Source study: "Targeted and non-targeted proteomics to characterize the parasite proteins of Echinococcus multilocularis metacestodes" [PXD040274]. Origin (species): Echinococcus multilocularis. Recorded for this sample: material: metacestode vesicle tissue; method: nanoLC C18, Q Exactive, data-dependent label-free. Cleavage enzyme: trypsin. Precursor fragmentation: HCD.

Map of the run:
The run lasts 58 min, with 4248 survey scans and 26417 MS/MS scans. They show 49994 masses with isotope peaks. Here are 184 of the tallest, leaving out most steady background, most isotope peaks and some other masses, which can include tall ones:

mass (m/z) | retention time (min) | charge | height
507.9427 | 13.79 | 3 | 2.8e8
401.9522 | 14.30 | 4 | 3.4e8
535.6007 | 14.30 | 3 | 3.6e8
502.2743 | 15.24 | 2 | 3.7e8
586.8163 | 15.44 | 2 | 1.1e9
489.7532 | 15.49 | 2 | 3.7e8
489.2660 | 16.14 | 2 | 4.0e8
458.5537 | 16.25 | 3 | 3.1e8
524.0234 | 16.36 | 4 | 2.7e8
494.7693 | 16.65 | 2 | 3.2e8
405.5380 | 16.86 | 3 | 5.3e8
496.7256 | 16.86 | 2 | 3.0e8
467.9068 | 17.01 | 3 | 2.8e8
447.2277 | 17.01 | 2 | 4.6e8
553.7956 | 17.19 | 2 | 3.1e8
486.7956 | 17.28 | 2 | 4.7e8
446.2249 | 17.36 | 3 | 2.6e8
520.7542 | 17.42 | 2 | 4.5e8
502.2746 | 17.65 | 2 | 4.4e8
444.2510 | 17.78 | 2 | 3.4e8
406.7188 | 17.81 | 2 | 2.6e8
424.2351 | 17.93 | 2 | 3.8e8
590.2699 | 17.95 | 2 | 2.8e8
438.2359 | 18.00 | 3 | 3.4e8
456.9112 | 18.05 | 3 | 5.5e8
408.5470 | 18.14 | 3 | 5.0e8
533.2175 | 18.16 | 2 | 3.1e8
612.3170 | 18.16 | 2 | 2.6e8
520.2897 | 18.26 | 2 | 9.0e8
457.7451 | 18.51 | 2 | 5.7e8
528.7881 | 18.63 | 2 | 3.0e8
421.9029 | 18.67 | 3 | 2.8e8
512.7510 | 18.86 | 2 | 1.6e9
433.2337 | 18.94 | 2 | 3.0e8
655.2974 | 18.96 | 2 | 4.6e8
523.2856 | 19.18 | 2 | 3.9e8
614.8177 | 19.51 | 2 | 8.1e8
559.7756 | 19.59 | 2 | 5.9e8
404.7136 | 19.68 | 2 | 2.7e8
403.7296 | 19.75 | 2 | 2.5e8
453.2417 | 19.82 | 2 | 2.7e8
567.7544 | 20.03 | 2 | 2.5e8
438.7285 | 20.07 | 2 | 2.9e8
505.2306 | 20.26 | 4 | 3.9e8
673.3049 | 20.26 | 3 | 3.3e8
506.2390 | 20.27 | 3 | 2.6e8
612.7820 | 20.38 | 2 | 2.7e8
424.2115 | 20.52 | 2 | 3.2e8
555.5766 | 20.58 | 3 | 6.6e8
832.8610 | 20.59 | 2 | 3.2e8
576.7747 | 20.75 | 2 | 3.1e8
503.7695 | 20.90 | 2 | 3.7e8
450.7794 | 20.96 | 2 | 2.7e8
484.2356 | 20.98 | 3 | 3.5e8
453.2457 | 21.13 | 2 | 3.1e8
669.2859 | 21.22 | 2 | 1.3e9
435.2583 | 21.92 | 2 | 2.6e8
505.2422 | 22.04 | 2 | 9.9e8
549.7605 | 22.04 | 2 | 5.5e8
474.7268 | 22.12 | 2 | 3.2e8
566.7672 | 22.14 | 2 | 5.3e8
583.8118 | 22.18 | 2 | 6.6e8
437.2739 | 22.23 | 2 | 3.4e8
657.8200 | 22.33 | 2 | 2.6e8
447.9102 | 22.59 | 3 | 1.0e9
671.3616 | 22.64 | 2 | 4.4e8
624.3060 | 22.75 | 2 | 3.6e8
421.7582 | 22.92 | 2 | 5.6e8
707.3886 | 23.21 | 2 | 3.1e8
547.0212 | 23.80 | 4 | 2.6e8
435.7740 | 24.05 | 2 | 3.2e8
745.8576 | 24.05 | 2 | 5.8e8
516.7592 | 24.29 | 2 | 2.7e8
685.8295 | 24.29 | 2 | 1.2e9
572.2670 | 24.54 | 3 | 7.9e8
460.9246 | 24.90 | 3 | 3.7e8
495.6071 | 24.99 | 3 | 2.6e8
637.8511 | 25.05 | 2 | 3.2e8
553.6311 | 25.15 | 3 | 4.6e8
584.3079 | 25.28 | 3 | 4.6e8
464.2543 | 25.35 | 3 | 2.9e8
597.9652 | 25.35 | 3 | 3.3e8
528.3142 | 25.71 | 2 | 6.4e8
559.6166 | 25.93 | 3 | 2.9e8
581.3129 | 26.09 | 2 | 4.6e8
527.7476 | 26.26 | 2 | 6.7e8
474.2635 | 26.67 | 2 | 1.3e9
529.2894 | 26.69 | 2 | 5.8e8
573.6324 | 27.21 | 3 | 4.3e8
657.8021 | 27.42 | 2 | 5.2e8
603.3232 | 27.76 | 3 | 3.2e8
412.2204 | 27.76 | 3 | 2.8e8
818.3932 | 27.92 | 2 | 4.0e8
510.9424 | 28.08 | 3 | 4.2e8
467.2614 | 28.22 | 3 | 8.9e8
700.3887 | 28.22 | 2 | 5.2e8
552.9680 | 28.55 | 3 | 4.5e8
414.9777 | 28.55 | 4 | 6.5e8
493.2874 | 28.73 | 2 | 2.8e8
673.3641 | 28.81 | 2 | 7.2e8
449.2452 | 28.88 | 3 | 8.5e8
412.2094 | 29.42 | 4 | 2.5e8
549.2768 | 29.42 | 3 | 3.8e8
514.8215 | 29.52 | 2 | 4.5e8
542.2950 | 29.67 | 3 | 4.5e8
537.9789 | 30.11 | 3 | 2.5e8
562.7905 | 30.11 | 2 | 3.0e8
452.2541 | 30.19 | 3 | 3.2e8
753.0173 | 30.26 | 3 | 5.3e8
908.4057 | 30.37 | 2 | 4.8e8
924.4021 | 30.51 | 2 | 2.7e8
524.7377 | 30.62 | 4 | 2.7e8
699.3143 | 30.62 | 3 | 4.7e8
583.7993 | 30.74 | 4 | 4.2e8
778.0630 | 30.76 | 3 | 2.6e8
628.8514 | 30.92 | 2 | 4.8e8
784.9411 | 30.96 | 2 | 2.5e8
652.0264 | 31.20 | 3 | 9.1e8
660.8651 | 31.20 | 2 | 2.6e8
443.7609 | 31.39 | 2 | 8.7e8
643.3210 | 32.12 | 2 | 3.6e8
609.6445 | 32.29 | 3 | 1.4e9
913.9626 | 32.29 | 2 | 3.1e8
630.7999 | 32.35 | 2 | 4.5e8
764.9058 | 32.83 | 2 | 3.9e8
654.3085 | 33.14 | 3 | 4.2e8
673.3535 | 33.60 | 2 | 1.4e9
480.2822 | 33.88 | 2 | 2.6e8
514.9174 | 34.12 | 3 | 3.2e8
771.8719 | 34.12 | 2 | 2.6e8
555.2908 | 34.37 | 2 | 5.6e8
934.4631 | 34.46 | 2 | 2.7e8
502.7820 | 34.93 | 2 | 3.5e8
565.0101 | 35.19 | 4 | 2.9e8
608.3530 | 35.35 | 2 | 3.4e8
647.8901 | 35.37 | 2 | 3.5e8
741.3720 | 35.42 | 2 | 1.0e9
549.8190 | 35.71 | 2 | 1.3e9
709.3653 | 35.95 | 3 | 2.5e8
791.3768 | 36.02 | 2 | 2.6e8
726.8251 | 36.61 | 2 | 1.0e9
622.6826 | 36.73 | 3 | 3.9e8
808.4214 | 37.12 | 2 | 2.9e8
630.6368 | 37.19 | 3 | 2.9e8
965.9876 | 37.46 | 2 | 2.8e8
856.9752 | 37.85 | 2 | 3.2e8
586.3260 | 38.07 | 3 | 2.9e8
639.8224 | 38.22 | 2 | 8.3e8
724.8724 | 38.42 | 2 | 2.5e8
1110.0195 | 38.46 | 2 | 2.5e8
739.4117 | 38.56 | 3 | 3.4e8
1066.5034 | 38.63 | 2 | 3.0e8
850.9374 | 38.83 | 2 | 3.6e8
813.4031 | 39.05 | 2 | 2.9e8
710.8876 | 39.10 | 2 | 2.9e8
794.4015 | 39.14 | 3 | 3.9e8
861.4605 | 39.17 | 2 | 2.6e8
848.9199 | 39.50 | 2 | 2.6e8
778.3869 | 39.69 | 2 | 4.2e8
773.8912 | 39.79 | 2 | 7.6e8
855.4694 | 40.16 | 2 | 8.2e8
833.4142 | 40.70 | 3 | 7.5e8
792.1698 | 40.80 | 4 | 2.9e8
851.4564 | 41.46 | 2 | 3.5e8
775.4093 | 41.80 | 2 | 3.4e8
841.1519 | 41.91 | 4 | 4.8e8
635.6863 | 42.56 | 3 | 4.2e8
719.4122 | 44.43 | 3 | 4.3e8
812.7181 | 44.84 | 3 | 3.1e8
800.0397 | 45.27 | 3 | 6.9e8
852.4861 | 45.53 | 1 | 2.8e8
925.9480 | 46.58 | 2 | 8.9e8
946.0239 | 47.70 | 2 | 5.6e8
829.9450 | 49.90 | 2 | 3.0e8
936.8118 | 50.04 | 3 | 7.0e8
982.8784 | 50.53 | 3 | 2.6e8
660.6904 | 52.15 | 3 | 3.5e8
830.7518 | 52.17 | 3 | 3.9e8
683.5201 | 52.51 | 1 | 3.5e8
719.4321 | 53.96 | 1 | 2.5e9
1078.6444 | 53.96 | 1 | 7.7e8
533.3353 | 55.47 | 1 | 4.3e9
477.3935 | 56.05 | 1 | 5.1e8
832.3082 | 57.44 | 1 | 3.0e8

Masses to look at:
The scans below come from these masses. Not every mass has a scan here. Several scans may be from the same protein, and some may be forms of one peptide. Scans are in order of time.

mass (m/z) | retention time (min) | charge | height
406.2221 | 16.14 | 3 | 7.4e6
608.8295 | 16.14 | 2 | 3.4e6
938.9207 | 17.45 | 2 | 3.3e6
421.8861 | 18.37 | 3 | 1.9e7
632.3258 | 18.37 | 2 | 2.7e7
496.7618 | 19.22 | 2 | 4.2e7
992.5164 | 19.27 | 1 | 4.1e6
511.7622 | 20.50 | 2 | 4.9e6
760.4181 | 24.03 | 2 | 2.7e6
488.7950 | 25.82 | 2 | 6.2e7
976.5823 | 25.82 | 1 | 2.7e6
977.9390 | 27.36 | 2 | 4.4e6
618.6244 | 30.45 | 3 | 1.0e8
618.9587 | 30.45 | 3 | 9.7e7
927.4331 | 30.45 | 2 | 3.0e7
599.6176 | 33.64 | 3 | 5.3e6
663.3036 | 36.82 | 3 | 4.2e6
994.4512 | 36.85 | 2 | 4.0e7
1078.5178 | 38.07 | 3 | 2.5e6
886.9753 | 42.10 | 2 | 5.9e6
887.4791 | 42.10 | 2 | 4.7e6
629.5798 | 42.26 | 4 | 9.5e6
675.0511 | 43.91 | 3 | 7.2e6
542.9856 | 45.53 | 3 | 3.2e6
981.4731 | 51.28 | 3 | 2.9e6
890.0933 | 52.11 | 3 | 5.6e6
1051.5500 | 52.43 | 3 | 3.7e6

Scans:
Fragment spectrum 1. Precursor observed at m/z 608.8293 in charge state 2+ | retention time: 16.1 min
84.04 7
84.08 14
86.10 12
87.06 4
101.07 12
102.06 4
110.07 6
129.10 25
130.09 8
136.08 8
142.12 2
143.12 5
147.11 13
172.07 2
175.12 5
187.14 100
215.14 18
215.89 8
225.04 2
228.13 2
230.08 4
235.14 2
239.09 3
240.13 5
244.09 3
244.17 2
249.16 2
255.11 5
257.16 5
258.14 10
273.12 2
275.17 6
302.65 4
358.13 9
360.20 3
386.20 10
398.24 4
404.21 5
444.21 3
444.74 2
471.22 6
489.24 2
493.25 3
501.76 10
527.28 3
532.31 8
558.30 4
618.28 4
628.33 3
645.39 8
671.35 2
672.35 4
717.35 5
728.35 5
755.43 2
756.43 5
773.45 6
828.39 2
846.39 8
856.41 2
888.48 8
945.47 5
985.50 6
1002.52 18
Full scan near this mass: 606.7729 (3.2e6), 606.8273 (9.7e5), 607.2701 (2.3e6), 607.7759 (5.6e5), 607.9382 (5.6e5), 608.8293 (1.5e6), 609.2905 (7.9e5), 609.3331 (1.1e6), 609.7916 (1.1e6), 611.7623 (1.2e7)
Proposed peptide: TLNDQLKEQK, probability 0.99
Source protein: Dymeclin (EmuJ_001079200, A0A068YEV3)
Matched peaks: imm E-H2O 84.04, imm K-NH3 84.08, imm L/I 86.10, imm N 87.06, imm Q 101.07, imm E 102.06, y1-H2O 129.10, y1-NH3 130.09, y1 147.11, a2 187.14, b2 215.14, int. LN 228.13, int. ND 230.08, int. DQ 244.09, y2-H2O 257.16, y2-NH3 258.14, y2 275.17, int. NDQ 358.13, y3-H2O 386.20, y3 404.21, b4 444.21, y7++ 444.74, int. LNDQ 471.22, y8-NH3++ 493.25, y8++ 501.76, y4 532.31, y9++ 558.30, y5 645.39, y6-H2O 755.43, y6-NH3 756.43, y6 773.45, y7 888.48, y8-NH3 985.50, y8 1002.52

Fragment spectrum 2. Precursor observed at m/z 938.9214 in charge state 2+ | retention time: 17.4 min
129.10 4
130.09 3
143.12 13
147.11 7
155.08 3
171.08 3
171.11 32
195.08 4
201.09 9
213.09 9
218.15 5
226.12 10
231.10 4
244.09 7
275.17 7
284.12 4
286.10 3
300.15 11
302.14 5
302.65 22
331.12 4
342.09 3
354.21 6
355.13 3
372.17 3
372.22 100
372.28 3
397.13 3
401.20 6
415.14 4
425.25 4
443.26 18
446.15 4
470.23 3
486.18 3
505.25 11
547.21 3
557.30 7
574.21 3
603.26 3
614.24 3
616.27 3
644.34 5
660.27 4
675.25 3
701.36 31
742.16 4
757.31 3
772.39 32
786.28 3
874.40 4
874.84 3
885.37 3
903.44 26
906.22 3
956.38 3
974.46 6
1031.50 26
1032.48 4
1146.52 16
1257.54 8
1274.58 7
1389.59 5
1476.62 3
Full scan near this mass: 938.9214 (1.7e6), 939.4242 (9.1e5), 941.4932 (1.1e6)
Proposed peptide: VAETSDQDGAMAGSNAPGAK, probability 0.99
Source protein: small monomeric GTPase (EmuJ_000937500, A0A068YA61)
Matched peaks: y1-H2O 129.10, y1-NH3 130.09, a2 143.12, y1 147.11, int. PG 155.08, b2 171.11, int. AE 201.09, int. ET-H2O 213.09, y2 218.15, int. APG 226.12, int. ET 231.10, int. DQ 244.09, y3 275.17, int. AET-H2O 284.12, b3 300.15, int. AET 302.14, int. SDQ 331.12, y4-H2O 354.21, y4 372.22, b4 401.20, y5 443.26, int. SDQD 446.15, b5-H2O 470.23, y6 557.30, b6 603.26, y7 644.34, y8 701.36, y9 772.39, b9-H2O 885.37, y10 903.44, b10-H2O 956.38, y11 974.46, y12 1031.50, y13 1146.52, y14-NH3 1257.54, y14 1274.58, y15 1389.59, y16 1476.62

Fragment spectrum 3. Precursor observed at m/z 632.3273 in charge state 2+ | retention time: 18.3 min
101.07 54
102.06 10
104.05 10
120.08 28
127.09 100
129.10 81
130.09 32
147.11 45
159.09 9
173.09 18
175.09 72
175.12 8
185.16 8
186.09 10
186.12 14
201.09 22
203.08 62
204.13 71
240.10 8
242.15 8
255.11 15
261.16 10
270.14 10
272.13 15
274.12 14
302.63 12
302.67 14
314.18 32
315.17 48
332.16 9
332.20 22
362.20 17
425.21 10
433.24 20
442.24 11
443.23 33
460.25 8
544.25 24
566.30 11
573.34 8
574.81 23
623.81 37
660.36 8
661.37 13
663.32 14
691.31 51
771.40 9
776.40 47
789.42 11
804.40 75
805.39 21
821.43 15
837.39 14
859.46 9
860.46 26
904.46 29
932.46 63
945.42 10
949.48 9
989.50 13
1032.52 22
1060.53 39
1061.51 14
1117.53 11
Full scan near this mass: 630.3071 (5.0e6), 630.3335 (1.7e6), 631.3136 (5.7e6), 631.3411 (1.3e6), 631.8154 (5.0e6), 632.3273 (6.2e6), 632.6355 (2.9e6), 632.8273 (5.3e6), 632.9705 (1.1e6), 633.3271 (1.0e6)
Proposed peptide: DRGNTFLQQGK, probability 0.99
Source protein: Stress-induced-phosphoprotein 1 (EmuJ_000264900, A0A087W2F4)
Matched peaks: imm Q 101.07, imm F 120.08, y1-H2O 129.10, y1-NH3 130.09, y1 147.11, int. QG 186.09, y2-H2O 186.12, y2 204.13, int. LQ 242.15, b2-NH3 255.11, y3-H2O 314.18, y3-NH3 315.17, y4-H2O 442.24, y4-NH3 443.23, y4 460.25, b5 544.25, y10-NH3++ 566.30, y5 573.34, y10++ 574.81, precursor-NH3++ 623.81, a6 663.32, b6 691.31, a7 776.40, b7 804.40, a8 904.46, b8 932.46, b10 1117.53

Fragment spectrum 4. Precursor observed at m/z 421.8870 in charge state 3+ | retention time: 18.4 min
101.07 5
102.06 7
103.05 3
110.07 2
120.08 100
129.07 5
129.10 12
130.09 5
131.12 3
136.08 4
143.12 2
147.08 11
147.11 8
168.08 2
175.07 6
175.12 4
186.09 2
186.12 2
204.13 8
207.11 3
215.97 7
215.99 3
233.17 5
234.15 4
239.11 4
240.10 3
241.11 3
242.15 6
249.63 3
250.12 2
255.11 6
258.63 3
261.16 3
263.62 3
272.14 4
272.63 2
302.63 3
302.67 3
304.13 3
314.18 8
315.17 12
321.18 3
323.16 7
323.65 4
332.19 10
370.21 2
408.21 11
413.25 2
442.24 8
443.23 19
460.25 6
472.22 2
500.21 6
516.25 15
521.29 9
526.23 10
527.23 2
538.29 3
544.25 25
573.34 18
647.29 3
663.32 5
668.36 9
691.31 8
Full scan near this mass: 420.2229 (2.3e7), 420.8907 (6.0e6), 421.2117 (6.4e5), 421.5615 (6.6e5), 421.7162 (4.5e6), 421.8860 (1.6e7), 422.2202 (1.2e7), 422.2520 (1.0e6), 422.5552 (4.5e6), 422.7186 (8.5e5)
The same neutral mass as scan 3, at another charge and at about the same time. Recurring here: scan 3's b5, b6, y1, y2, y4 and y5.
Proposed peptide: DRGNTFLQQGK, probability 0.99
Source protein: Stress-induced-phosphoprotein 1 (EmuJ_000264900, A0A087W2F4)
Matched peaks: imm Q 101.07, imm F 120.08, y1-H2O 129.10, y1-NH3 130.09, y1 147.11, int. QG 186.09, y2-H2O 186.12, y2 204.13, int. FL-CO 233.17, int. LQ 242.15, b2-NH3 255.11, int. FL 261.16, b5-H2O++ 263.62, b2 272.14, b5++ 272.63, y3-H2O 314.18, y3-NH3 315.17, y3 332.19, y4-H2O 442.24, y4-NH3 443.23, y4 460.25, a5 516.25, b5-H2O 526.23, b5 544.25, y5 573.34, a6 663.32, b6 691.31
Looks chimeric with: SSFLSSSK, charge 2, m/z 421.72; its peaks: b2 175.07, y2 234.15, y3 321.18, y4 408.21, y5 521.29, y6 668.36

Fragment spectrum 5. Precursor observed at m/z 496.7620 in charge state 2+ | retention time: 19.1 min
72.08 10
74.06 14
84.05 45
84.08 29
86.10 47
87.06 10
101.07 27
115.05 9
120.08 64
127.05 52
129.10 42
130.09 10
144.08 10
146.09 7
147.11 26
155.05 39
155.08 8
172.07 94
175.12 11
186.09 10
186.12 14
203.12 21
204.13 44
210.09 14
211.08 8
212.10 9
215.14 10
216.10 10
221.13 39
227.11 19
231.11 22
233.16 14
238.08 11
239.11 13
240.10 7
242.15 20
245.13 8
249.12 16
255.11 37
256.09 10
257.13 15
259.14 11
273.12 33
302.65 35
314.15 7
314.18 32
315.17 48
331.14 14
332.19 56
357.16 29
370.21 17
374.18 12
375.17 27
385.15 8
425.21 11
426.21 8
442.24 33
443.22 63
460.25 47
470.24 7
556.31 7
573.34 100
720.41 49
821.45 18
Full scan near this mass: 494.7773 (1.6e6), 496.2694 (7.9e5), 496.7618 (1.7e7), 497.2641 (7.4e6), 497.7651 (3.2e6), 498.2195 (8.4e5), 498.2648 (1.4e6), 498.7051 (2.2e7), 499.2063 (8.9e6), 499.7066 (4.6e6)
Against scan 4, the neutral mass is about 271.13 Da lighter. The peaks in common include scan 4's y1, y2, y3, y4 and y5. Shifted by that mass: scan 4's b5 to 273.12 (b3 here).
Proposed peptide: GNTFLQQGK, probability 0.99
Source protein: Stress-induced-phosphoprotein 1 (EmuJ_000264900, A0A087W2F4)
Matched peaks: imm T 74.06, imm Q-NH3 84.05, imm K-NH3 84.08, imm L/I 86.10, imm N 87.06, imm Q 101.07, imm F 120.08, y1-H2O 129.10, y1-NH3 130.09, a2 144.08, y1 147.11, b2-NH3 155.05, b2 172.07, int. QG 186.09, y2-H2O 186.12, y2 204.13, int. NT 216.10, int. TF-CO 221.13, int. TF-H2O 231.11, int. LQ 242.15, a3 245.13, int. TF 249.12, b3-H2O 255.11, b3-NH3 256.09, int. QQ 257.13, b3 273.12, int. QQG 314.15, y3-H2O 314.18, y3-NH3 315.17, y3 332.19, int. LQQ 370.21, y4-NH3 443.22, y4 460.25, y5-NH3 556.31, y5 573.34, y6 720.41, y7 821.45

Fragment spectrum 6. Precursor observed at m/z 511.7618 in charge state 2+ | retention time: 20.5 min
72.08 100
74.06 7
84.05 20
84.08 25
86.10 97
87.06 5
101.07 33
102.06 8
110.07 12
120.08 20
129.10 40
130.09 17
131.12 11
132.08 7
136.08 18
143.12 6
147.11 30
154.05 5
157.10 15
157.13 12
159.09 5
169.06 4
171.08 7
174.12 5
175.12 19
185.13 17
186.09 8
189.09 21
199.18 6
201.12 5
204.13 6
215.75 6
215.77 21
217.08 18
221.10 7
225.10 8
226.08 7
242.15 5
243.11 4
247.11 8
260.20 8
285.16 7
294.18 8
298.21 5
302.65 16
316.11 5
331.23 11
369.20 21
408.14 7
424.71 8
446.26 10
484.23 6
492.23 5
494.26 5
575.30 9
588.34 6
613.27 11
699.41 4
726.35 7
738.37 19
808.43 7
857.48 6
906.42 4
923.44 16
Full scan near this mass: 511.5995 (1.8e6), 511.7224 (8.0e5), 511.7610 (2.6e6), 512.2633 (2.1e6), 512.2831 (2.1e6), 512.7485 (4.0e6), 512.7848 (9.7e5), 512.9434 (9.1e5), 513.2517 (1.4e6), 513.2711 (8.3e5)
Proposed peptide: VGQYEDALK, probability 0.99
Source protein: Stress-induced-phosphoprotein 1 (EmuJ_000264900, A0A087W2F4)
Matched peaks: imm V 72.08, imm E-H2O 84.05, imm K-NH3 84.08, imm L/I 86.10, imm Q 101.07, imm E 102.06, a2 129.10, y1-NH3 130.09, imm Y 136.08, y1 147.11, b2 157.10, int. GQ 186.09, y2 260.20, b3 285.16, int. EDA 316.11, y3 331.23, int. YED 408.14, y7-H2O++ 424.71, y4 446.26, y5 575.30, y6 738.37, y8-NH3 906.42, y8 923.44
Looks chimeric with: LALIEDHGR, charge 2, m/z 512.28; its peaks: y1 175.12, b2 185.13, b3 298.21, y3 369.20, y4 484.23, y5 613.27

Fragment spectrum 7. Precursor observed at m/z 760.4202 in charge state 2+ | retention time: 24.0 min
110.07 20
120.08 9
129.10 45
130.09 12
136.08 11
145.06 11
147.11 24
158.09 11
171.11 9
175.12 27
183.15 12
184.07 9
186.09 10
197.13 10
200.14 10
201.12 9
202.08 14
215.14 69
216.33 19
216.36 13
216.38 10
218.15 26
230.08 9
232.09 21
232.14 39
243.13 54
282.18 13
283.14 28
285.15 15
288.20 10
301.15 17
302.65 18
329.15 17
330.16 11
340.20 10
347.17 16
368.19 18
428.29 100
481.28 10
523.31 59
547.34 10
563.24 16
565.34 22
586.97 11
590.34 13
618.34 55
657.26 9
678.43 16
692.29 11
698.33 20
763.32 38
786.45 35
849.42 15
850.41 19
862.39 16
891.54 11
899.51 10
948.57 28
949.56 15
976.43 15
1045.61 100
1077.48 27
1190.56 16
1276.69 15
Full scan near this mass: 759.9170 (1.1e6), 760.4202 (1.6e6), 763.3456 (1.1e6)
Proposed peptide: LESGSPGGGVLHPLAK with an M+1 precursor, probability 0.99
Source protein: Dymeclin (EmuJ_001079200, A0A068YEV3)
Matched peaks: imm H 110.07, y1-H2O 129.10, y1-NH3 130.09, int. SG 145.06, y1 147.11, y2-H2O 200.14, y2-NH3 201.12, a2 215.14, y2 218.15, int. SGS 232.09, b2 243.13, int. PLA 282.18, int. SGSP 329.15, b3 330.16, int. PGGGV 368.19, y4 428.29, int. PGGGVL 481.28, y11++ 523.31, y5 565.34, y6 678.43, y9 891.54, y11 1045.61, y14 1276.69

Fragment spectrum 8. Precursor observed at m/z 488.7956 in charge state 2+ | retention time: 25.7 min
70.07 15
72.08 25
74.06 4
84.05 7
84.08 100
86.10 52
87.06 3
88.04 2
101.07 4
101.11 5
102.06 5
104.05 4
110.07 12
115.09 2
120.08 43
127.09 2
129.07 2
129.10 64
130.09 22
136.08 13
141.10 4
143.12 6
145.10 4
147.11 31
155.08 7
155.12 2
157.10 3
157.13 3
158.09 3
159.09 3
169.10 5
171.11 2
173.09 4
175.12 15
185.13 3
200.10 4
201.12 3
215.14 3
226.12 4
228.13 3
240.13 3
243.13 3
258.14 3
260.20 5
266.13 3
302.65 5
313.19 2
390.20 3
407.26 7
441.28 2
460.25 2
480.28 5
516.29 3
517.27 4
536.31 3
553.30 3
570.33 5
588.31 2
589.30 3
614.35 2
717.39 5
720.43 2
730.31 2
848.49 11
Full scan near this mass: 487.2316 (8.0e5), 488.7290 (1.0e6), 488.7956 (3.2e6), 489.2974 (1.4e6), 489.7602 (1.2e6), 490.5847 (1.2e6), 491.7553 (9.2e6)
Proposed peptide: KGAALEFLK, probability 0.99
Source protein: Stress-induced-phosphoprotein 1 (EmuJ_000264900, A0A087W2F4)
Matched peaks: imm E-H2O 84.05, imm K-NH3 84.08, imm L/I 86.10, a1 101.11, imm E 102.06, imm F 120.08, y1-H2O 129.10, y1-NH3 130.09, y1 147.11, b2-NH3 169.10, int. GAA 200.10, b3-NH3 240.13, y2 260.20, int. GAAL 313.19, int. LEF 390.20, y3 407.26, b5 441.28, precursor-NH3++ 480.28, y4 536.31, b6-NH3 553.30, b6 570.33, b7 717.39, y6 720.43, y8 848.49

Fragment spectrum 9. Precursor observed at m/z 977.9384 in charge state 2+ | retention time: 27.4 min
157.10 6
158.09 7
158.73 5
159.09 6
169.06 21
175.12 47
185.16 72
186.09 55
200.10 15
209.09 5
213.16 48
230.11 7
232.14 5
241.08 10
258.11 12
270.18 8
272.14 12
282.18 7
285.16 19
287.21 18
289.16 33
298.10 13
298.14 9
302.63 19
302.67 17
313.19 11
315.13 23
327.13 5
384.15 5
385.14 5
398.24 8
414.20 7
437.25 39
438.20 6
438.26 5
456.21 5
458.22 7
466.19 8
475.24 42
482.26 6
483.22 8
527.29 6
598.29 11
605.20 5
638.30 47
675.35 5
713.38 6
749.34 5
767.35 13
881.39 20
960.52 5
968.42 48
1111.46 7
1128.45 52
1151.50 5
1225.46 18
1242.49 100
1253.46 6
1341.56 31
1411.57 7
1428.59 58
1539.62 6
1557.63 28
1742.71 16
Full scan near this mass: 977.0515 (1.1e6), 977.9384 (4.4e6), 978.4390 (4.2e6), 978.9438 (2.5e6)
Proposed peptide: LVGQESVNC[Carbamidomethyl]SNEYWNR, probability 0.99
Source protein: Dymeclin (EmuJ_001079200, A0A068YEV3)
Matched peaks: int. VG 157.10, y1-NH3 158.09, imm W 159.09, y1 175.12, a2 185.16, int. GQ 186.09, b2 213.16, int. QE-CO 230.11, int. QE 258.11, b3 270.18, y2-NH3 272.14, int. VGQ 285.16, y2 289.16, int. GQE 315.13, b4 398.24, int. VGQE 414.20, y3-NH3 458.22, y3 475.24, b5 527.29, y4 638.30, b7 713.38, y5-H2O 749.34, y5 767.35, y6 881.39, y7 968.42, y8 1128.45, y9 1242.49, y10 1341.56, y11-NH3 1411.57, y11 1428.59, y12-H2O 1539.62, y12 1557.63, y14 1742.71

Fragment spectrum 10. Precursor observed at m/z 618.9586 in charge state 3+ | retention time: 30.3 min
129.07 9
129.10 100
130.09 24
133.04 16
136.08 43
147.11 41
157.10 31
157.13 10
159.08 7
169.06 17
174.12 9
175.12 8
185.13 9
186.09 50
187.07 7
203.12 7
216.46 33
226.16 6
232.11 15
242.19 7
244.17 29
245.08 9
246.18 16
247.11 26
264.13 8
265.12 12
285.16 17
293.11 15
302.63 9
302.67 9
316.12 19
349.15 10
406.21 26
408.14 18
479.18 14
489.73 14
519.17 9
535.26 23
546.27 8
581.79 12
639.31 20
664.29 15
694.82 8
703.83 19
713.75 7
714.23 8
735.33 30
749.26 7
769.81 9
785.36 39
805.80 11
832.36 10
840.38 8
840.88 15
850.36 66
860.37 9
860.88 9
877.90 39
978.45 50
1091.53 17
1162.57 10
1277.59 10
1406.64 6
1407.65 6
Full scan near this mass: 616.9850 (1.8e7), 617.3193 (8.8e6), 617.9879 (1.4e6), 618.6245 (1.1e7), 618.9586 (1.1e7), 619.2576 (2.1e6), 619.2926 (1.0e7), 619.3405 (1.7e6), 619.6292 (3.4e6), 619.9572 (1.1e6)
Proposed peptide: VGQYEDALKDAEEC[Carbamidomethyl]VK with an M+1 precursor, probability 0.99
Source protein: Stress-induced-phosphoprotein 1 (EmuJ_000264900, A0A087W2F4)
Matched peaks: a2 129.10, y1-NH3 130.09, imm C(cam) 133.04, imm Y 136.08, y1 147.11, b2 157.10, int. AL-CO 157.13, int. DA-CO 159.08, int. AL 185.13, int. GQ 186.09, int. DA 187.07, int. LK 242.19, int. ED 245.08, y2 246.18, int. YE-CO 265.12, b3 285.16, int. YE 293.11, int. EDA 316.12, int. GQY 349.15, y3 406.21, int. YED 408.14, int. YEDA 479.18, y8++ 489.73, y4 535.26, y9++ 546.27, y10++ 581.79, y11++ 639.31, y5 664.29, y12-H2O++ 694.82, y12++ 703.83, y6 735.33, y13++ 785.36, y7-H2O 832.36, y14-H2O++ 840.38, y14-NH3++ 840.88, y7 850.36, y15++ 877.90, y8 978.45, y9 1091.53, y10 1162.57, y11 1277.59, y12 1406.64, y12 iso1 1407.65

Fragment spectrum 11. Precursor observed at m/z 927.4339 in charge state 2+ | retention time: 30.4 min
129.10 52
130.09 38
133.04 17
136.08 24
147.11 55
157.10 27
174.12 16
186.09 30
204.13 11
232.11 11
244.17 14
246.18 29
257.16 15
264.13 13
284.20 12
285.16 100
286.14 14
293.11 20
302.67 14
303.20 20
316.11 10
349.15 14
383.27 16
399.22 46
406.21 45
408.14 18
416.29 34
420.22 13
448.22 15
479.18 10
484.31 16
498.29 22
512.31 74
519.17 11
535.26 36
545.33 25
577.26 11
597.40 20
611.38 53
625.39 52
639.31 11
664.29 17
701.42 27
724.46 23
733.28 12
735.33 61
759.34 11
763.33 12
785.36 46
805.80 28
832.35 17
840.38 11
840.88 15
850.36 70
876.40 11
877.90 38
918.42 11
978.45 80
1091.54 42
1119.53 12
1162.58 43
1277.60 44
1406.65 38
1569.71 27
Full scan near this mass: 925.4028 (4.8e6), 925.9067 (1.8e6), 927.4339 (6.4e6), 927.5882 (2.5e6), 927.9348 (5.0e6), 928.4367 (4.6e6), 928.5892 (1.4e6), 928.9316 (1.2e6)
Against scan 6, this peptide measures about 831.34 Da heavier. Recurring here: that scan's b2, b3 and y1. Shifted by that mass: scan 6's y2 to 1091.54 (y9 here), y3 to 1162.58 (y10 here), y4 to 1277.60 (y11 here), y5 to 1406.65 (y12 here), y6 to 1569.71 (y13 here).
Proposed peptide: VGQYEDALKDAEEC[Carbamidomethyl]VK, probability 0.99
Source protein: Stress-induced-phosphoprotein 1 (EmuJ_000264900, A0A087W2F4)
Matched peaks: a2 129.10, y1-NH3 130.09, imm C(cam) 133.04, imm Y 136.08, y1 147.11, b2 157.10, int. GQ 186.09, y2 246.18, a3 257.16, b3 285.16, int. YE 293.11, int. EDA 316.11, int. GQY 349.15, y3 406.21, int. YED 408.14, a4 420.22, b4 448.22, int. YEDA 479.18, y4 535.26, b5 577.26, y11++ 639.31, y5 664.29, y6 735.33, b7 763.33, y13++ 785.36, y7-H2O 832.35, y14-H2O++ 840.38, y14-NH3++ 840.88, y7 850.36, b8 876.40, y15++ 877.90, y8 978.45, y9 1091.54, b10 1119.53, y10 1162.58, y11 1277.60, y12 1406.65, y13 1569.71

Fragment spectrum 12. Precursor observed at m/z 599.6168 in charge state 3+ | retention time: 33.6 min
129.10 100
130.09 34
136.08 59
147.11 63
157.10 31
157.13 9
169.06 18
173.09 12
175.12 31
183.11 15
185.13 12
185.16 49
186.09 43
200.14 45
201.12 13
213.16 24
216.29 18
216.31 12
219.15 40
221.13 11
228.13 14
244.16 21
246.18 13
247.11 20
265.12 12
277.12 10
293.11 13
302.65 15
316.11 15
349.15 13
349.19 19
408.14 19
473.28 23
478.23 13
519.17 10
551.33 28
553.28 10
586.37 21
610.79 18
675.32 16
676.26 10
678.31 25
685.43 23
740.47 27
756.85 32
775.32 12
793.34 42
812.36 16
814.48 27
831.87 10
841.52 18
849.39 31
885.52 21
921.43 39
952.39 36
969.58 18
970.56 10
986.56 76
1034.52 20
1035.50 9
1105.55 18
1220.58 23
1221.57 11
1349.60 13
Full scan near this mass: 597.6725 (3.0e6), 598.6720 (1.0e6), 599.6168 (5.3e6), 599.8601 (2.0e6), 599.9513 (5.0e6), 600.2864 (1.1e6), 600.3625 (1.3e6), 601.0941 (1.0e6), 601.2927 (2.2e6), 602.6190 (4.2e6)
Compared with scan 11, the neutral mass is about 57.02 Da lighter. Shared peaks include scan 11's b2, y1 and y2. Moved by the same mass: scan 11's y3 to 349.19, y4 to 478.23, y6 to 678.31, y7 to 793.34, y8 to 921.43.
Proposed peptide: VGQYEDALKDAEECVK, probability 0.99
Source protein: Stress-induced-phosphoprotein 1 (EmuJ_000264900, A0A087W2F4)
Matched peaks: a2 129.10, y1-NH3 130.09, imm Y 136.08, y1 147.11, b2 157.10, int. AL-CO 157.13, int. AL 185.13, int. GQ 186.09, y2 246.18, int. YE-CO 265.12, int. YE 293.11, int. EDA 316.11, int. GQY 349.15, y3 349.19, int. YED 408.14, y4 478.23, y10++ 553.28, y11++ 610.79, y12++ 675.32, y6 678.31, y13++ 756.85, y7-H2O 775.32, y7 793.34, y14-NH3++ 812.36, y15++ 849.39, y8 921.43, y9 1034.52, y10 1105.55, y11 1220.58

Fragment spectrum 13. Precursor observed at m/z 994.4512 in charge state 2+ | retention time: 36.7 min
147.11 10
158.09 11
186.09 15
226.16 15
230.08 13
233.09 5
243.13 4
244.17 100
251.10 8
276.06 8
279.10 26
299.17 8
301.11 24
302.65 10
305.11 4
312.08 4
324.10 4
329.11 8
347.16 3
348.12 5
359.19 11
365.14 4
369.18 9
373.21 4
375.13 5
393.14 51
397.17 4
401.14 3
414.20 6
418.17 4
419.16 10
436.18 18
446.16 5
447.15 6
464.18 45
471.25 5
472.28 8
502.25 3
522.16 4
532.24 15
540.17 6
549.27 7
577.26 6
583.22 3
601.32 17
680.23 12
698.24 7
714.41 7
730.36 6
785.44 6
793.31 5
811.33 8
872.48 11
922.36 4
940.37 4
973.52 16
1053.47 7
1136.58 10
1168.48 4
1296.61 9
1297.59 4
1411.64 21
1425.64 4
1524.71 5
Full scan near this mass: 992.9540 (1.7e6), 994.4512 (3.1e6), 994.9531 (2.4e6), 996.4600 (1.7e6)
Proposed peptide: YDNAIDC[Carbamidomethyl]YTSAIELDPK, probability 0.99
Source protein: Stress-induced-phosphoprotein 1 (EmuJ_000264900, A0A087W2F4)
Matched peaks: y1 147.11, int. NA-CO 158.09, int. NA 186.09, y2-H2O 226.16, int. DN 230.08, int. IE 243.13, y2 244.17, a2 251.10, int. DC[Carbamidomethyl] 276.06, b2 279.10, int. NAI 299.17, int. DNA 301.11, int. C[Carbamidomethyl]Y 324.10, y3 359.19, a3 365.14, int. TSAI 373.21, b3-H2O 375.13, b3 393.14, int. DNAI 414.20, a4 436.18, b4-H2O 446.16, b4-NH3 447.15, b4 464.18, int. IELD 471.25, y4 472.28, int. DC[Carbamidomethyl]YT 540.17, a5 549.27, b5 577.26, y5 601.32, y6 714.41, y7 785.44, y8 872.48, y9 973.52, y10 1136.58, y11 1296.61, y12 1411.64, y13 1524.71

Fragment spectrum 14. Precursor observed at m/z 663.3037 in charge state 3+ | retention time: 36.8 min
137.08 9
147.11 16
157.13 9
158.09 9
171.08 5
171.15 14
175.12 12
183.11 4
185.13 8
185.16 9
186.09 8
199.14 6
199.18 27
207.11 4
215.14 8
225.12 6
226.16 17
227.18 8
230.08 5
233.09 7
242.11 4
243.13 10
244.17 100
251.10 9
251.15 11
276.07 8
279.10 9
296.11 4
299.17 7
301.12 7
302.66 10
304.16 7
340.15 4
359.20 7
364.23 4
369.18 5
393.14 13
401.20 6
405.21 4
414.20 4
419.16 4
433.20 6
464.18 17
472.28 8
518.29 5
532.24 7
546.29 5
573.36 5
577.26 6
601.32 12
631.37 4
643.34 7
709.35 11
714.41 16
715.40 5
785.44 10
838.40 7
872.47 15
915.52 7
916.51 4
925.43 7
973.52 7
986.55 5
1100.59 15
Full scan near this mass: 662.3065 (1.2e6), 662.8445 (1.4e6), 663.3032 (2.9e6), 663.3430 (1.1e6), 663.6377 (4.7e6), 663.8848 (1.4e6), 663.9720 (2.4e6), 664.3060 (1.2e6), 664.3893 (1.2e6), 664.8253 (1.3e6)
The same neutral mass as scan 13, at another charge and at about the same time. Recurring here: scan 13's y2, y3, y4, y5, y6, y7, y8 and y9.
Proposed peptide: YDNAIDC[Carbamidomethyl]YTSAIELDPK, probability 0.99
Source protein: Stress-induced-phosphoprotein 1 (EmuJ_000264900, A0A087W2F4)
Matched peaks: y1 147.11, y2-H2O 226.16, y2 244.17, a2 251.10, b2 279.10, int. NAI 299.17, int. DNA 301.12, y3 359.20, b3 393.14, int. SAIE 401.20, int. DNAI 414.20, b4 464.18, y4 472.28, b5 577.26, y5 601.32, y6 714.41, y7 785.44, y8 872.47, y9 973.52

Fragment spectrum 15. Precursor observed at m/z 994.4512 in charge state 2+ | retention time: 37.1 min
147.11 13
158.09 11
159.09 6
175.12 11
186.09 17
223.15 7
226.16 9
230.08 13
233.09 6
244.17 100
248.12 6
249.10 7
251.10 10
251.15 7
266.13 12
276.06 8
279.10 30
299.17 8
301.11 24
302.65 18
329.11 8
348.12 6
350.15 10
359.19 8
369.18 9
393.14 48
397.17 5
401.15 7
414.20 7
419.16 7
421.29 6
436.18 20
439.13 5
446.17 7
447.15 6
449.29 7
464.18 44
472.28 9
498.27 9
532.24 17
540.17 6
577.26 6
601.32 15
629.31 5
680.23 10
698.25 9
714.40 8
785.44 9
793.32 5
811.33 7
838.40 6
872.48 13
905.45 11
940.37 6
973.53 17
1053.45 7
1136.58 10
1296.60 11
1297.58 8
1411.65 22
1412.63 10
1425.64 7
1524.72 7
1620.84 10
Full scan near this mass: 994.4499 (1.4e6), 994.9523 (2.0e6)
Same precursor as scan 13 and at about the same time. Recurring here: that scan's y6, y7, y8, y9, y10, y11, y12 and y13.
Proposed peptide: YDNAIDC[Carbamidomethyl]YTSAIELDPK, probability 0.99
Source protein: Stress-induced-phosphoprotein 1 (EmuJ_000264900, A0A087W2F4)
Matched peaks: y1 147.11, int. NA-CO 158.09, int. NA 186.09, y2-H2O 226.16, int. DN 230.08, y2 244.17, a2 251.10, int. DC[Carbamidomethyl] 276.06, b2 279.10, int. NAI 299.17, int. DNA 301.11, y3 359.19, b3 393.14, int. DNAI 414.20, a4 436.18, int. DC[Carbamidomethyl]Y 439.13, b4-H2O 446.17, b4-NH3 447.15, b4 464.18, y4 472.28, int. DC[Carbamidomethyl]YT 540.17, b5 577.26, y5 601.32, y6 714.40, y7 785.44, y8 872.48, y9 973.53, y10 1136.58, y11 1296.60, y12 1411.65, y13 1524.72

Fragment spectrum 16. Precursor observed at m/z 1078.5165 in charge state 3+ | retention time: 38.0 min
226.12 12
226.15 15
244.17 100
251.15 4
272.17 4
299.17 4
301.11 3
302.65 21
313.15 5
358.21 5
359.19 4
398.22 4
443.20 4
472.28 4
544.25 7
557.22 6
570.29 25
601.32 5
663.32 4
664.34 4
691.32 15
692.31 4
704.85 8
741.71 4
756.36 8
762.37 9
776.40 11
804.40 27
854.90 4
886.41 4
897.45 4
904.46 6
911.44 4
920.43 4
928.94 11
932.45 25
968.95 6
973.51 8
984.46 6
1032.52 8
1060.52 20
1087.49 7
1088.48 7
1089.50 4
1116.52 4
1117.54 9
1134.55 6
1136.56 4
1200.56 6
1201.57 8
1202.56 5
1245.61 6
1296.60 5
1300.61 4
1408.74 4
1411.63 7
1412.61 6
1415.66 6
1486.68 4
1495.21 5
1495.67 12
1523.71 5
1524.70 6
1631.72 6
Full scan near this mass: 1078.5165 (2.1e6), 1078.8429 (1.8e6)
Proposed peptide: DRGNTFLQQGKYDNAIDC[Carbamidomethyl]YTSAIELDPK with an M+1 precursor, probability 0.99
Source protein: Stress-induced-phosphoprotein 1 (EmuJ_000264900, A0A087W2F4)
Matched peaks: y2-H2O 226.15, y2 244.17, int. NAI 299.17, int. DNA 301.11, y3 359.19, b4 443.20, y4 472.28, b5 544.25, y5 601.32, a6 663.32, b6 691.32, b12++ 704.85, b13++ 762.37, a7 776.40, b7 804.40, b15++ 854.90, a8 904.46, b16++ 911.44, b8 932.45, b17++ 968.95, y9 973.51, a9 1032.52, b9 1060.52, b10 1117.54, y10 1136.56, b11 1245.61, y11 1296.60, y12 1411.63, b26-NH3++ 1486.68, b26++ 1495.21, b13 1523.71, y13 1524.70

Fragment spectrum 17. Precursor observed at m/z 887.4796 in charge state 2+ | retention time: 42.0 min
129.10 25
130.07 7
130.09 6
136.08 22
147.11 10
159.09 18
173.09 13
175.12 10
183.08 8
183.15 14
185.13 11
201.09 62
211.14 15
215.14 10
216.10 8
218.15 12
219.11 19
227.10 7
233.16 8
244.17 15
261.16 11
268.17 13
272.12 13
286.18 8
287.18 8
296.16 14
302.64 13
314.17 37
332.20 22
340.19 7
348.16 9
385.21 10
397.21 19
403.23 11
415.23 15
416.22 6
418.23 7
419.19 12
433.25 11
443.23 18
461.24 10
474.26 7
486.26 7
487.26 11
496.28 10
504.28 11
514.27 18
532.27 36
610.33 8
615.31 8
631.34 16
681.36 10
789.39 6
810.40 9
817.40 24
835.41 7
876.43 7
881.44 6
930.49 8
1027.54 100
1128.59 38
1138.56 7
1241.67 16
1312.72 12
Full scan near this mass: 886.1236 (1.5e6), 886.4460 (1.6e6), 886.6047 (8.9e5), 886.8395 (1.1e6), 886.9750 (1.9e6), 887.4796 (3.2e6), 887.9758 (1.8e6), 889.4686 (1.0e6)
Proposed peptide: EALFALTPLGEVNAEAK with an M+1 precursor, probability 0.99
Source protein: Dymeclin (EmuJ_001079200, A0A068YEV3)
Matched peaks: y1-H2O 129.10, y1-NH3 130.09, y1 147.11, a2 173.09, b2-H2O 183.08, int. PL-CO 183.15, int. AL 185.13, b2 201.09, int. PL 211.14, int. LT 215.14, y2 218.15, int. FA 219.11, int. LF-CO 233.16, int. LF 261.16, int. PLG 268.17, int. AEA 272.12, a3 286.18, b3-H2O 296.16, b3 314.17, int. ALF 332.20, int. PLGE 397.21, int. ALFA 403.23, y4 418.23, a4 433.25, b4-H2O 443.23, b4 461.24, int. PLGEV 496.28, a5 504.28, y10++ 514.27, b5 532.27, y6 631.34, y8 817.40, y9 930.49, y10 1027.54, y11 1128.59, b12 1241.67, y13 1312.72

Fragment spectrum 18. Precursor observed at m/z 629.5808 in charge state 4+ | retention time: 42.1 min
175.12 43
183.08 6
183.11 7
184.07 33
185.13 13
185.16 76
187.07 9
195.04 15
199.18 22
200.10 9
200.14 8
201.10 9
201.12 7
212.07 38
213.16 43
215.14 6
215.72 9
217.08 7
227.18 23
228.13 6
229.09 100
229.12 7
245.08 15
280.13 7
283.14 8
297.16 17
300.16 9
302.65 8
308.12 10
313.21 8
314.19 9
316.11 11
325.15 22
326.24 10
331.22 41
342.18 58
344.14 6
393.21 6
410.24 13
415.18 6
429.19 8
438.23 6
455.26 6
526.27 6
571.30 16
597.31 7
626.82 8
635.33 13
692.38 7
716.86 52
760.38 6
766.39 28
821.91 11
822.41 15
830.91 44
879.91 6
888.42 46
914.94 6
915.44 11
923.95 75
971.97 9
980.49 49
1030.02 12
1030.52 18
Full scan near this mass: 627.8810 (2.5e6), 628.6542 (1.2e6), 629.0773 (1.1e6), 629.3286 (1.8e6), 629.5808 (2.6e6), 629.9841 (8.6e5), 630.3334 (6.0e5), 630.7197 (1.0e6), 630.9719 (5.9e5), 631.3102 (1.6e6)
Proposed peptide: not identified

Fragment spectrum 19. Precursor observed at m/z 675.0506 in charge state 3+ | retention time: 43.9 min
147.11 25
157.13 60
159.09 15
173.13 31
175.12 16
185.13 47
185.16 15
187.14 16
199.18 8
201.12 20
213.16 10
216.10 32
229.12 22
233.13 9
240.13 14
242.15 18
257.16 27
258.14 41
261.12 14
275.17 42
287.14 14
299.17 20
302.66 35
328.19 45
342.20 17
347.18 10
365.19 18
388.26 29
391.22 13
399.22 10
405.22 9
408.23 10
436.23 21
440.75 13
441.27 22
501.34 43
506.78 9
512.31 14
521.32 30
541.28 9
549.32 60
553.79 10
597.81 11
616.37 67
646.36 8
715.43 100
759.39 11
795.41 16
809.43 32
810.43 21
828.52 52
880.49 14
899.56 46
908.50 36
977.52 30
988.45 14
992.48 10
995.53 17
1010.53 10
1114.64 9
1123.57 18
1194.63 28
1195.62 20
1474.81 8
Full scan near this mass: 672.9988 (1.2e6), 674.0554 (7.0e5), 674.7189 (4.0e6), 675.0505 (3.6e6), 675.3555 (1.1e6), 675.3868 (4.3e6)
Proposed peptide: IANLHPYVSQALVDLLQK with an M+1 precursor, probability 0.99
Source protein: Dymeclin (EmuJ_001079200, A0A068YEV3)
Matched peaks: y1 147.11, a2 157.13, b2 185.13, int. LV-CO 185.16, int. DL-CO 201.12, int. LV 213.16, int. SQ 216.10, int. DL 229.12, int. PY-CO 233.13, int. LQ 242.15, y2-H2O 257.16, y2-NH3 258.14, int. PY 261.12, y2 275.17, int. SQA 287.14, b3 299.17, int. LVD 328.19, int. DLL 342.20, int. NLH 365.19, y3 388.26, int. ALVD 399.22, b7++ 405.22, int. ANLH 436.23, y8-H2O++ 441.27, y4 501.34, a5 521.32, b5 549.32, b10-NH3++ 553.79, b11++ 597.81, y5 616.37, b6 646.36, y6 715.43, b7 809.43, y7 828.52, y8 899.56, b8 908.50, b9-H2O 977.52, b9 995.53, y10 1114.64, b10 1123.57, b11 1194.63

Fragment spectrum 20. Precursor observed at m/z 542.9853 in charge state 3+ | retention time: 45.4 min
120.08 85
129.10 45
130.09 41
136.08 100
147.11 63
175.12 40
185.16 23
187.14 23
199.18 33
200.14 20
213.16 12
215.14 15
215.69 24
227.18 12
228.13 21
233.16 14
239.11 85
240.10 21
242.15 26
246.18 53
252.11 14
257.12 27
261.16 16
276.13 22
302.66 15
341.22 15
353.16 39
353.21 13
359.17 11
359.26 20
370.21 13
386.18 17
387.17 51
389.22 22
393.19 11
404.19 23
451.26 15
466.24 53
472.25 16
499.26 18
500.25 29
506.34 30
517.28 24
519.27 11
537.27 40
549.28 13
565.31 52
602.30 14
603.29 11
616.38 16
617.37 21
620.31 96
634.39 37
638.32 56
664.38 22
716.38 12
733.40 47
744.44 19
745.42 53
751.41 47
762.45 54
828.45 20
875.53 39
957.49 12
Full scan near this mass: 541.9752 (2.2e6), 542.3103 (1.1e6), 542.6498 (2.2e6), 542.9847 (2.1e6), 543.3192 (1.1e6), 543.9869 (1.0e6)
Proposed peptide: THNLATLLQQFIVK with an M+1 precursor, probability 0.99
Source protein: Dymeclin (EmuJ_001079200, A0A068YEV3)
Matched peaks: imm F 120.08, y1-H2O 129.10, y1-NH3 130.09, y1 147.11, int. IV-CO 185.16, int. TL-CO 187.14, int. LL-CO 199.18, int. NL-CO 200.14, int. IV 213.16, int. TL 215.14, int. LL 227.18, int. NL 228.13, int. FI-CO 233.16, b2 239.11, int. LQ 242.15, y2 246.18, int. HN 252.11, int. QQ 257.12, int. FI 261.16, int. QF 276.13, b3 353.16, y3 359.26, int. LQQ 370.21, int. QFI 389.22, int. QQF 404.19, b4 466.24, y4 506.34, int. LQQF 517.28, b5-H2O 519.27, b5 537.27, y5-NH3 617.37, b6-H2O 620.31, y5 634.39, b6 638.32, b7-H2O 733.40, y6-NH3 745.42, b7 751.41, y6 762.45, y7 875.53

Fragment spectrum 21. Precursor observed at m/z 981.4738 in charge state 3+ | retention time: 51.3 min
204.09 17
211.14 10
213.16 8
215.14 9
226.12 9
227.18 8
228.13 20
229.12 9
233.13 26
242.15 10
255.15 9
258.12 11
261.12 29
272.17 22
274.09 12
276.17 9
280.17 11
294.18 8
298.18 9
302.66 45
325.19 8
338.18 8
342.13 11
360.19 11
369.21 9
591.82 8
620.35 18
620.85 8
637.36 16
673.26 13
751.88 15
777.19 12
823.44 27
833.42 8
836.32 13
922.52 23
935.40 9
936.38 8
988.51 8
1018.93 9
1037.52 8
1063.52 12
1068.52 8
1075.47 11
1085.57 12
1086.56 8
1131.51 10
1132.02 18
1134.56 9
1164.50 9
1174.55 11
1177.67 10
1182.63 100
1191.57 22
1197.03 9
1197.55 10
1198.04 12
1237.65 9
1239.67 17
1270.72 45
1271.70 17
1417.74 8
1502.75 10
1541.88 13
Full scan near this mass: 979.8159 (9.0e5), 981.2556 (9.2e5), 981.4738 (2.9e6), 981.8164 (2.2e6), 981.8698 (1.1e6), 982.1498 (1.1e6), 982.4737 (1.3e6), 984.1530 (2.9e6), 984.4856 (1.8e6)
Proposed peptide: FKYVEEESPDEFFIPYVWSLVYR, probability 0.90
Source protein: Dymeclin (EmuJ_001079200, A0A068YEV3)
Matched peaks: b2 276.17, y2 338.18, int. PDE 342.13, int. PYV 360.19, y9++ 591.82, y5 637.36, y6 823.44, y7 922.52, y8 1085.57, y9 1182.63

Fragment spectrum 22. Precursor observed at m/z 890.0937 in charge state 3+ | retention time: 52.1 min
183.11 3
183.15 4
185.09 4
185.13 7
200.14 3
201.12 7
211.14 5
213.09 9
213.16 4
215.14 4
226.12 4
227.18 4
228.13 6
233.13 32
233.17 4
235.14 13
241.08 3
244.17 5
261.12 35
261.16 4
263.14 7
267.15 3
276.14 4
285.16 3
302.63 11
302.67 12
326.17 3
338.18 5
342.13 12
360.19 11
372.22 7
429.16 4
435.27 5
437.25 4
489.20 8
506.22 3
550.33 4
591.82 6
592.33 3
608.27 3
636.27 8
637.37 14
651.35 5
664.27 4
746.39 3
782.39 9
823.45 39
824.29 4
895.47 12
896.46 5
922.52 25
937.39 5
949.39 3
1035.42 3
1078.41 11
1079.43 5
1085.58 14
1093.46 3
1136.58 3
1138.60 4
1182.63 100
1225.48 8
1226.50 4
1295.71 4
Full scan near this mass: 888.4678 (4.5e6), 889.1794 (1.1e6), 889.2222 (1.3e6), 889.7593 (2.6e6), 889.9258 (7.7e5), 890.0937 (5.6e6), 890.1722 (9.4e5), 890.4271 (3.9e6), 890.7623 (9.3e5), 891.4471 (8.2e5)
Proposed peptide: YVEEESPDEFFIPYVWSLVYR with an M+1 precursor, probability 0.99
Source protein: Dymeclin (EmuJ_001079200, A0A068YEV3)
Matched peaks: int. SL-H2O 183.11, int. IP-CO 183.15, int. SP 185.09, int. SL 201.12, int. IP 211.14, int. PD 213.09, int. LV 213.16, int. PY-CO 233.13, a2 235.14, int. PY 261.12, b2 263.14, y2 338.18, int. PDE 342.13, int. PYV 360.19, int. ESPD 429.16, y3 437.25, int. PDEF 489.20, y4 550.33, y9++ 591.82, int. PDEFF 636.27, y5 637.37, y6 823.45, y7 922.52, b8 949.39, b9 1078.41, y8 1085.58, y9 1182.63, b10 1225.48, y10 1295.71

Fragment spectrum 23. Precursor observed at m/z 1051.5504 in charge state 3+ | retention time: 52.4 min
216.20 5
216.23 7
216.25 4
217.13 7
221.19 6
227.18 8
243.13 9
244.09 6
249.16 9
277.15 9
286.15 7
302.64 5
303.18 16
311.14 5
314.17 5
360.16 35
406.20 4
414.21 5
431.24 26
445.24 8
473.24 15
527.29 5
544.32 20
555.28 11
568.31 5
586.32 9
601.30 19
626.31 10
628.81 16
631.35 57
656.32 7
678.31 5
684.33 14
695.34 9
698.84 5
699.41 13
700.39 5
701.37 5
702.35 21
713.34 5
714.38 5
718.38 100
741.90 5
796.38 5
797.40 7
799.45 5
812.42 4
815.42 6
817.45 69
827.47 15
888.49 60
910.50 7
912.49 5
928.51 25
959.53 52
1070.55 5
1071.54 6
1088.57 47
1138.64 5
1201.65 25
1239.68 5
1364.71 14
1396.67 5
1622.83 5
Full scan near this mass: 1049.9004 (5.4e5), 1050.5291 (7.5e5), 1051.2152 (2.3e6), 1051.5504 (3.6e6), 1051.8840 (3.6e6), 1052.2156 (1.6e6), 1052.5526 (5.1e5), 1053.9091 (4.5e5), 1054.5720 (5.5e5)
Proposed peptide: LLPFDIQTPLTNEASFYLEAAVSSLQQR with an M+1 precursor, probability 0.99
Source protein: Dymeclin (EmuJ_001079200, A0A068YEV3)
Matched peaks: b2 227.18, int. LE 243.13, int. NE 244.09, int. YL-CO 249.16, int. YL 277.15, y2-NH3 286.15, y2 303.18, int. FY 311.14, int. LEA 314.17, int. PFD 360.16, int. YLE 406.20, y3-NH3 414.21, y3 431.24, int. LPFD 473.24, y4-NH3 527.29, y4 544.32, int. PLTNE 555.28, b5-H2O 568.31, b5 586.32, int. PFDIQ 601.30, int. PLTNEA 626.31, y5 631.35, b6 699.41, int. PFDIQT 702.35, y6 718.38, y7-H2O 799.45, y7 817.45, b7 827.47, y8 888.49, b8-H2O 910.50, b8 928.51, y9 959.53, y10-H2O 1070.55, y10-NH3 1071.54, y10 1088.57, b10 1138.64, y11 1201.65, y12 1364.71, b15-H2O 1622.83

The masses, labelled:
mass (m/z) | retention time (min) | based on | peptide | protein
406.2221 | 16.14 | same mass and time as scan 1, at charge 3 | TLNDQLKEQK | Dymeclin (A0A068YEV3)
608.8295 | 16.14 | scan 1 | TLNDQLKEQK | Dymeclin (A0A068YEV3)
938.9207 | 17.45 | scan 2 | VAETSDQDGAMAGSNAPGAK | small monomeric GTPase (A0A068YA61)
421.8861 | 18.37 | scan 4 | DRGNTFLQQGK | Stress-induced-phosphoprotein 1 (A0A087W2F4)
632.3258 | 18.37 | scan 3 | DRGNTFLQQGK | Stress-induced-phosphoprotein 1 (A0A087W2F4)
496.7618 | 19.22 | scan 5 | GNTFLQQGK | Stress-induced-phosphoprotein 1 (A0A087W2F4)
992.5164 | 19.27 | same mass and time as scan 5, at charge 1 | GNTFLQQGK | Stress-induced-phosphoprotein 1 (A0A087W2F4)
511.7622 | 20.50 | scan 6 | VGQYEDALK | Stress-induced-phosphoprotein 1 (A0A087W2F4)
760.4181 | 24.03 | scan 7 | LESGSPGGGVLHPLAK with an M+1 precursor | Dymeclin (A0A068YEV3)
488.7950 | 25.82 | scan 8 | KGAALEFLK | Stress-induced-phosphoprotein 1 (A0A087W2F4)
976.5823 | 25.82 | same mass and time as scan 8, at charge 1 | KGAALEFLK | Stress-induced-phosphoprotein 1 (A0A087W2F4)
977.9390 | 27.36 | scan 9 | LVGQESVNC[Carbamidomethyl]SNEYWNR | Dymeclin (A0A068YEV3)
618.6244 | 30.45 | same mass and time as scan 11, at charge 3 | VGQYEDALKDAEEC[Carbamidomethyl]VK | Stress-induced-phosphoprotein 1 (A0A087W2F4)
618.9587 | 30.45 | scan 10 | VGQYEDALKDAEEC[Carbamidomethyl]VK with an M+1 precursor | Stress-induced-phosphoprotein 1 (A0A087W2F4)
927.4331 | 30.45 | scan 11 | VGQYEDALKDAEEC[Carbamidomethyl]VK | Stress-induced-phosphoprotein 1 (A0A087W2F4)
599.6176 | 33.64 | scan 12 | VGQYEDALKDAEECVK | Stress-induced-phosphoprotein 1 (A0A087W2F4)
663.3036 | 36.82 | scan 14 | YDNAIDC[Carbamidomethyl]YTSAIELDPK | Stress-induced-phosphoprotein 1 (A0A087W2F4)
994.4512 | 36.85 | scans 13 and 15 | YDNAIDC[Carbamidomethyl]YTSAIELDPK | Stress-induced-phosphoprotein 1 (A0A087W2F4)
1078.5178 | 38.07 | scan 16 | DRGNTFLQQGKYDNAIDC[Carbamidomethyl]YTSAIELDPK with an M+1 precursor | Stress-induced-phosphoprotein 1 (A0A087W2F4)
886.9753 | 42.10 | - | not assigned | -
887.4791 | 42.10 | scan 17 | EALFALTPLGEVNAEAK with an M+1 precursor | Dymeclin (A0A068YEV3)
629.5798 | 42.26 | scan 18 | not assigned | -
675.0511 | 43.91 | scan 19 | IANLHPYVSQALVDLLQK with an M+1 precursor | Dymeclin (A0A068YEV3)
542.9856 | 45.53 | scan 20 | THNLATLLQQFIVK with an M+1 precursor | Dymeclin (A0A068YEV3)
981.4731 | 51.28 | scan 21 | FKYVEEESPDEFFIPYVWSLVYR | Dymeclin (A0A068YEV3)
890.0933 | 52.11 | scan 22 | YVEEESPDEFFIPYVWSLVYR with an M+1 precursor | Dymeclin (A0A068YEV3)
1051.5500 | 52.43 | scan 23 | LLPFDIQTPLTNEASFYLEAAVSSLQQR with an M+1 precursor | Dymeclin (A0A068YEV3)

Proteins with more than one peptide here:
- Scans 1, 7, 9, 17, 19, 20, 21, 22 and 23: 9 peptides of Dymeclin (EmuJ_001079200, A0A068YEV3). These scans cover residues 20-63, 71-84, 273-288, 356-372, 540-557, 571-580 and 713-735 of its 797 residues.
- Scans 3, 4, 5, 6, 8, 10, 11, 12, 13, 14, 15 and 16: 7 peptides of Stress-induced-phosphoprotein 1 (EmuJ_000264900, A0A087W2F4). These scans cover residues 51-78, 93-108 and 120-128 of its 568 residues.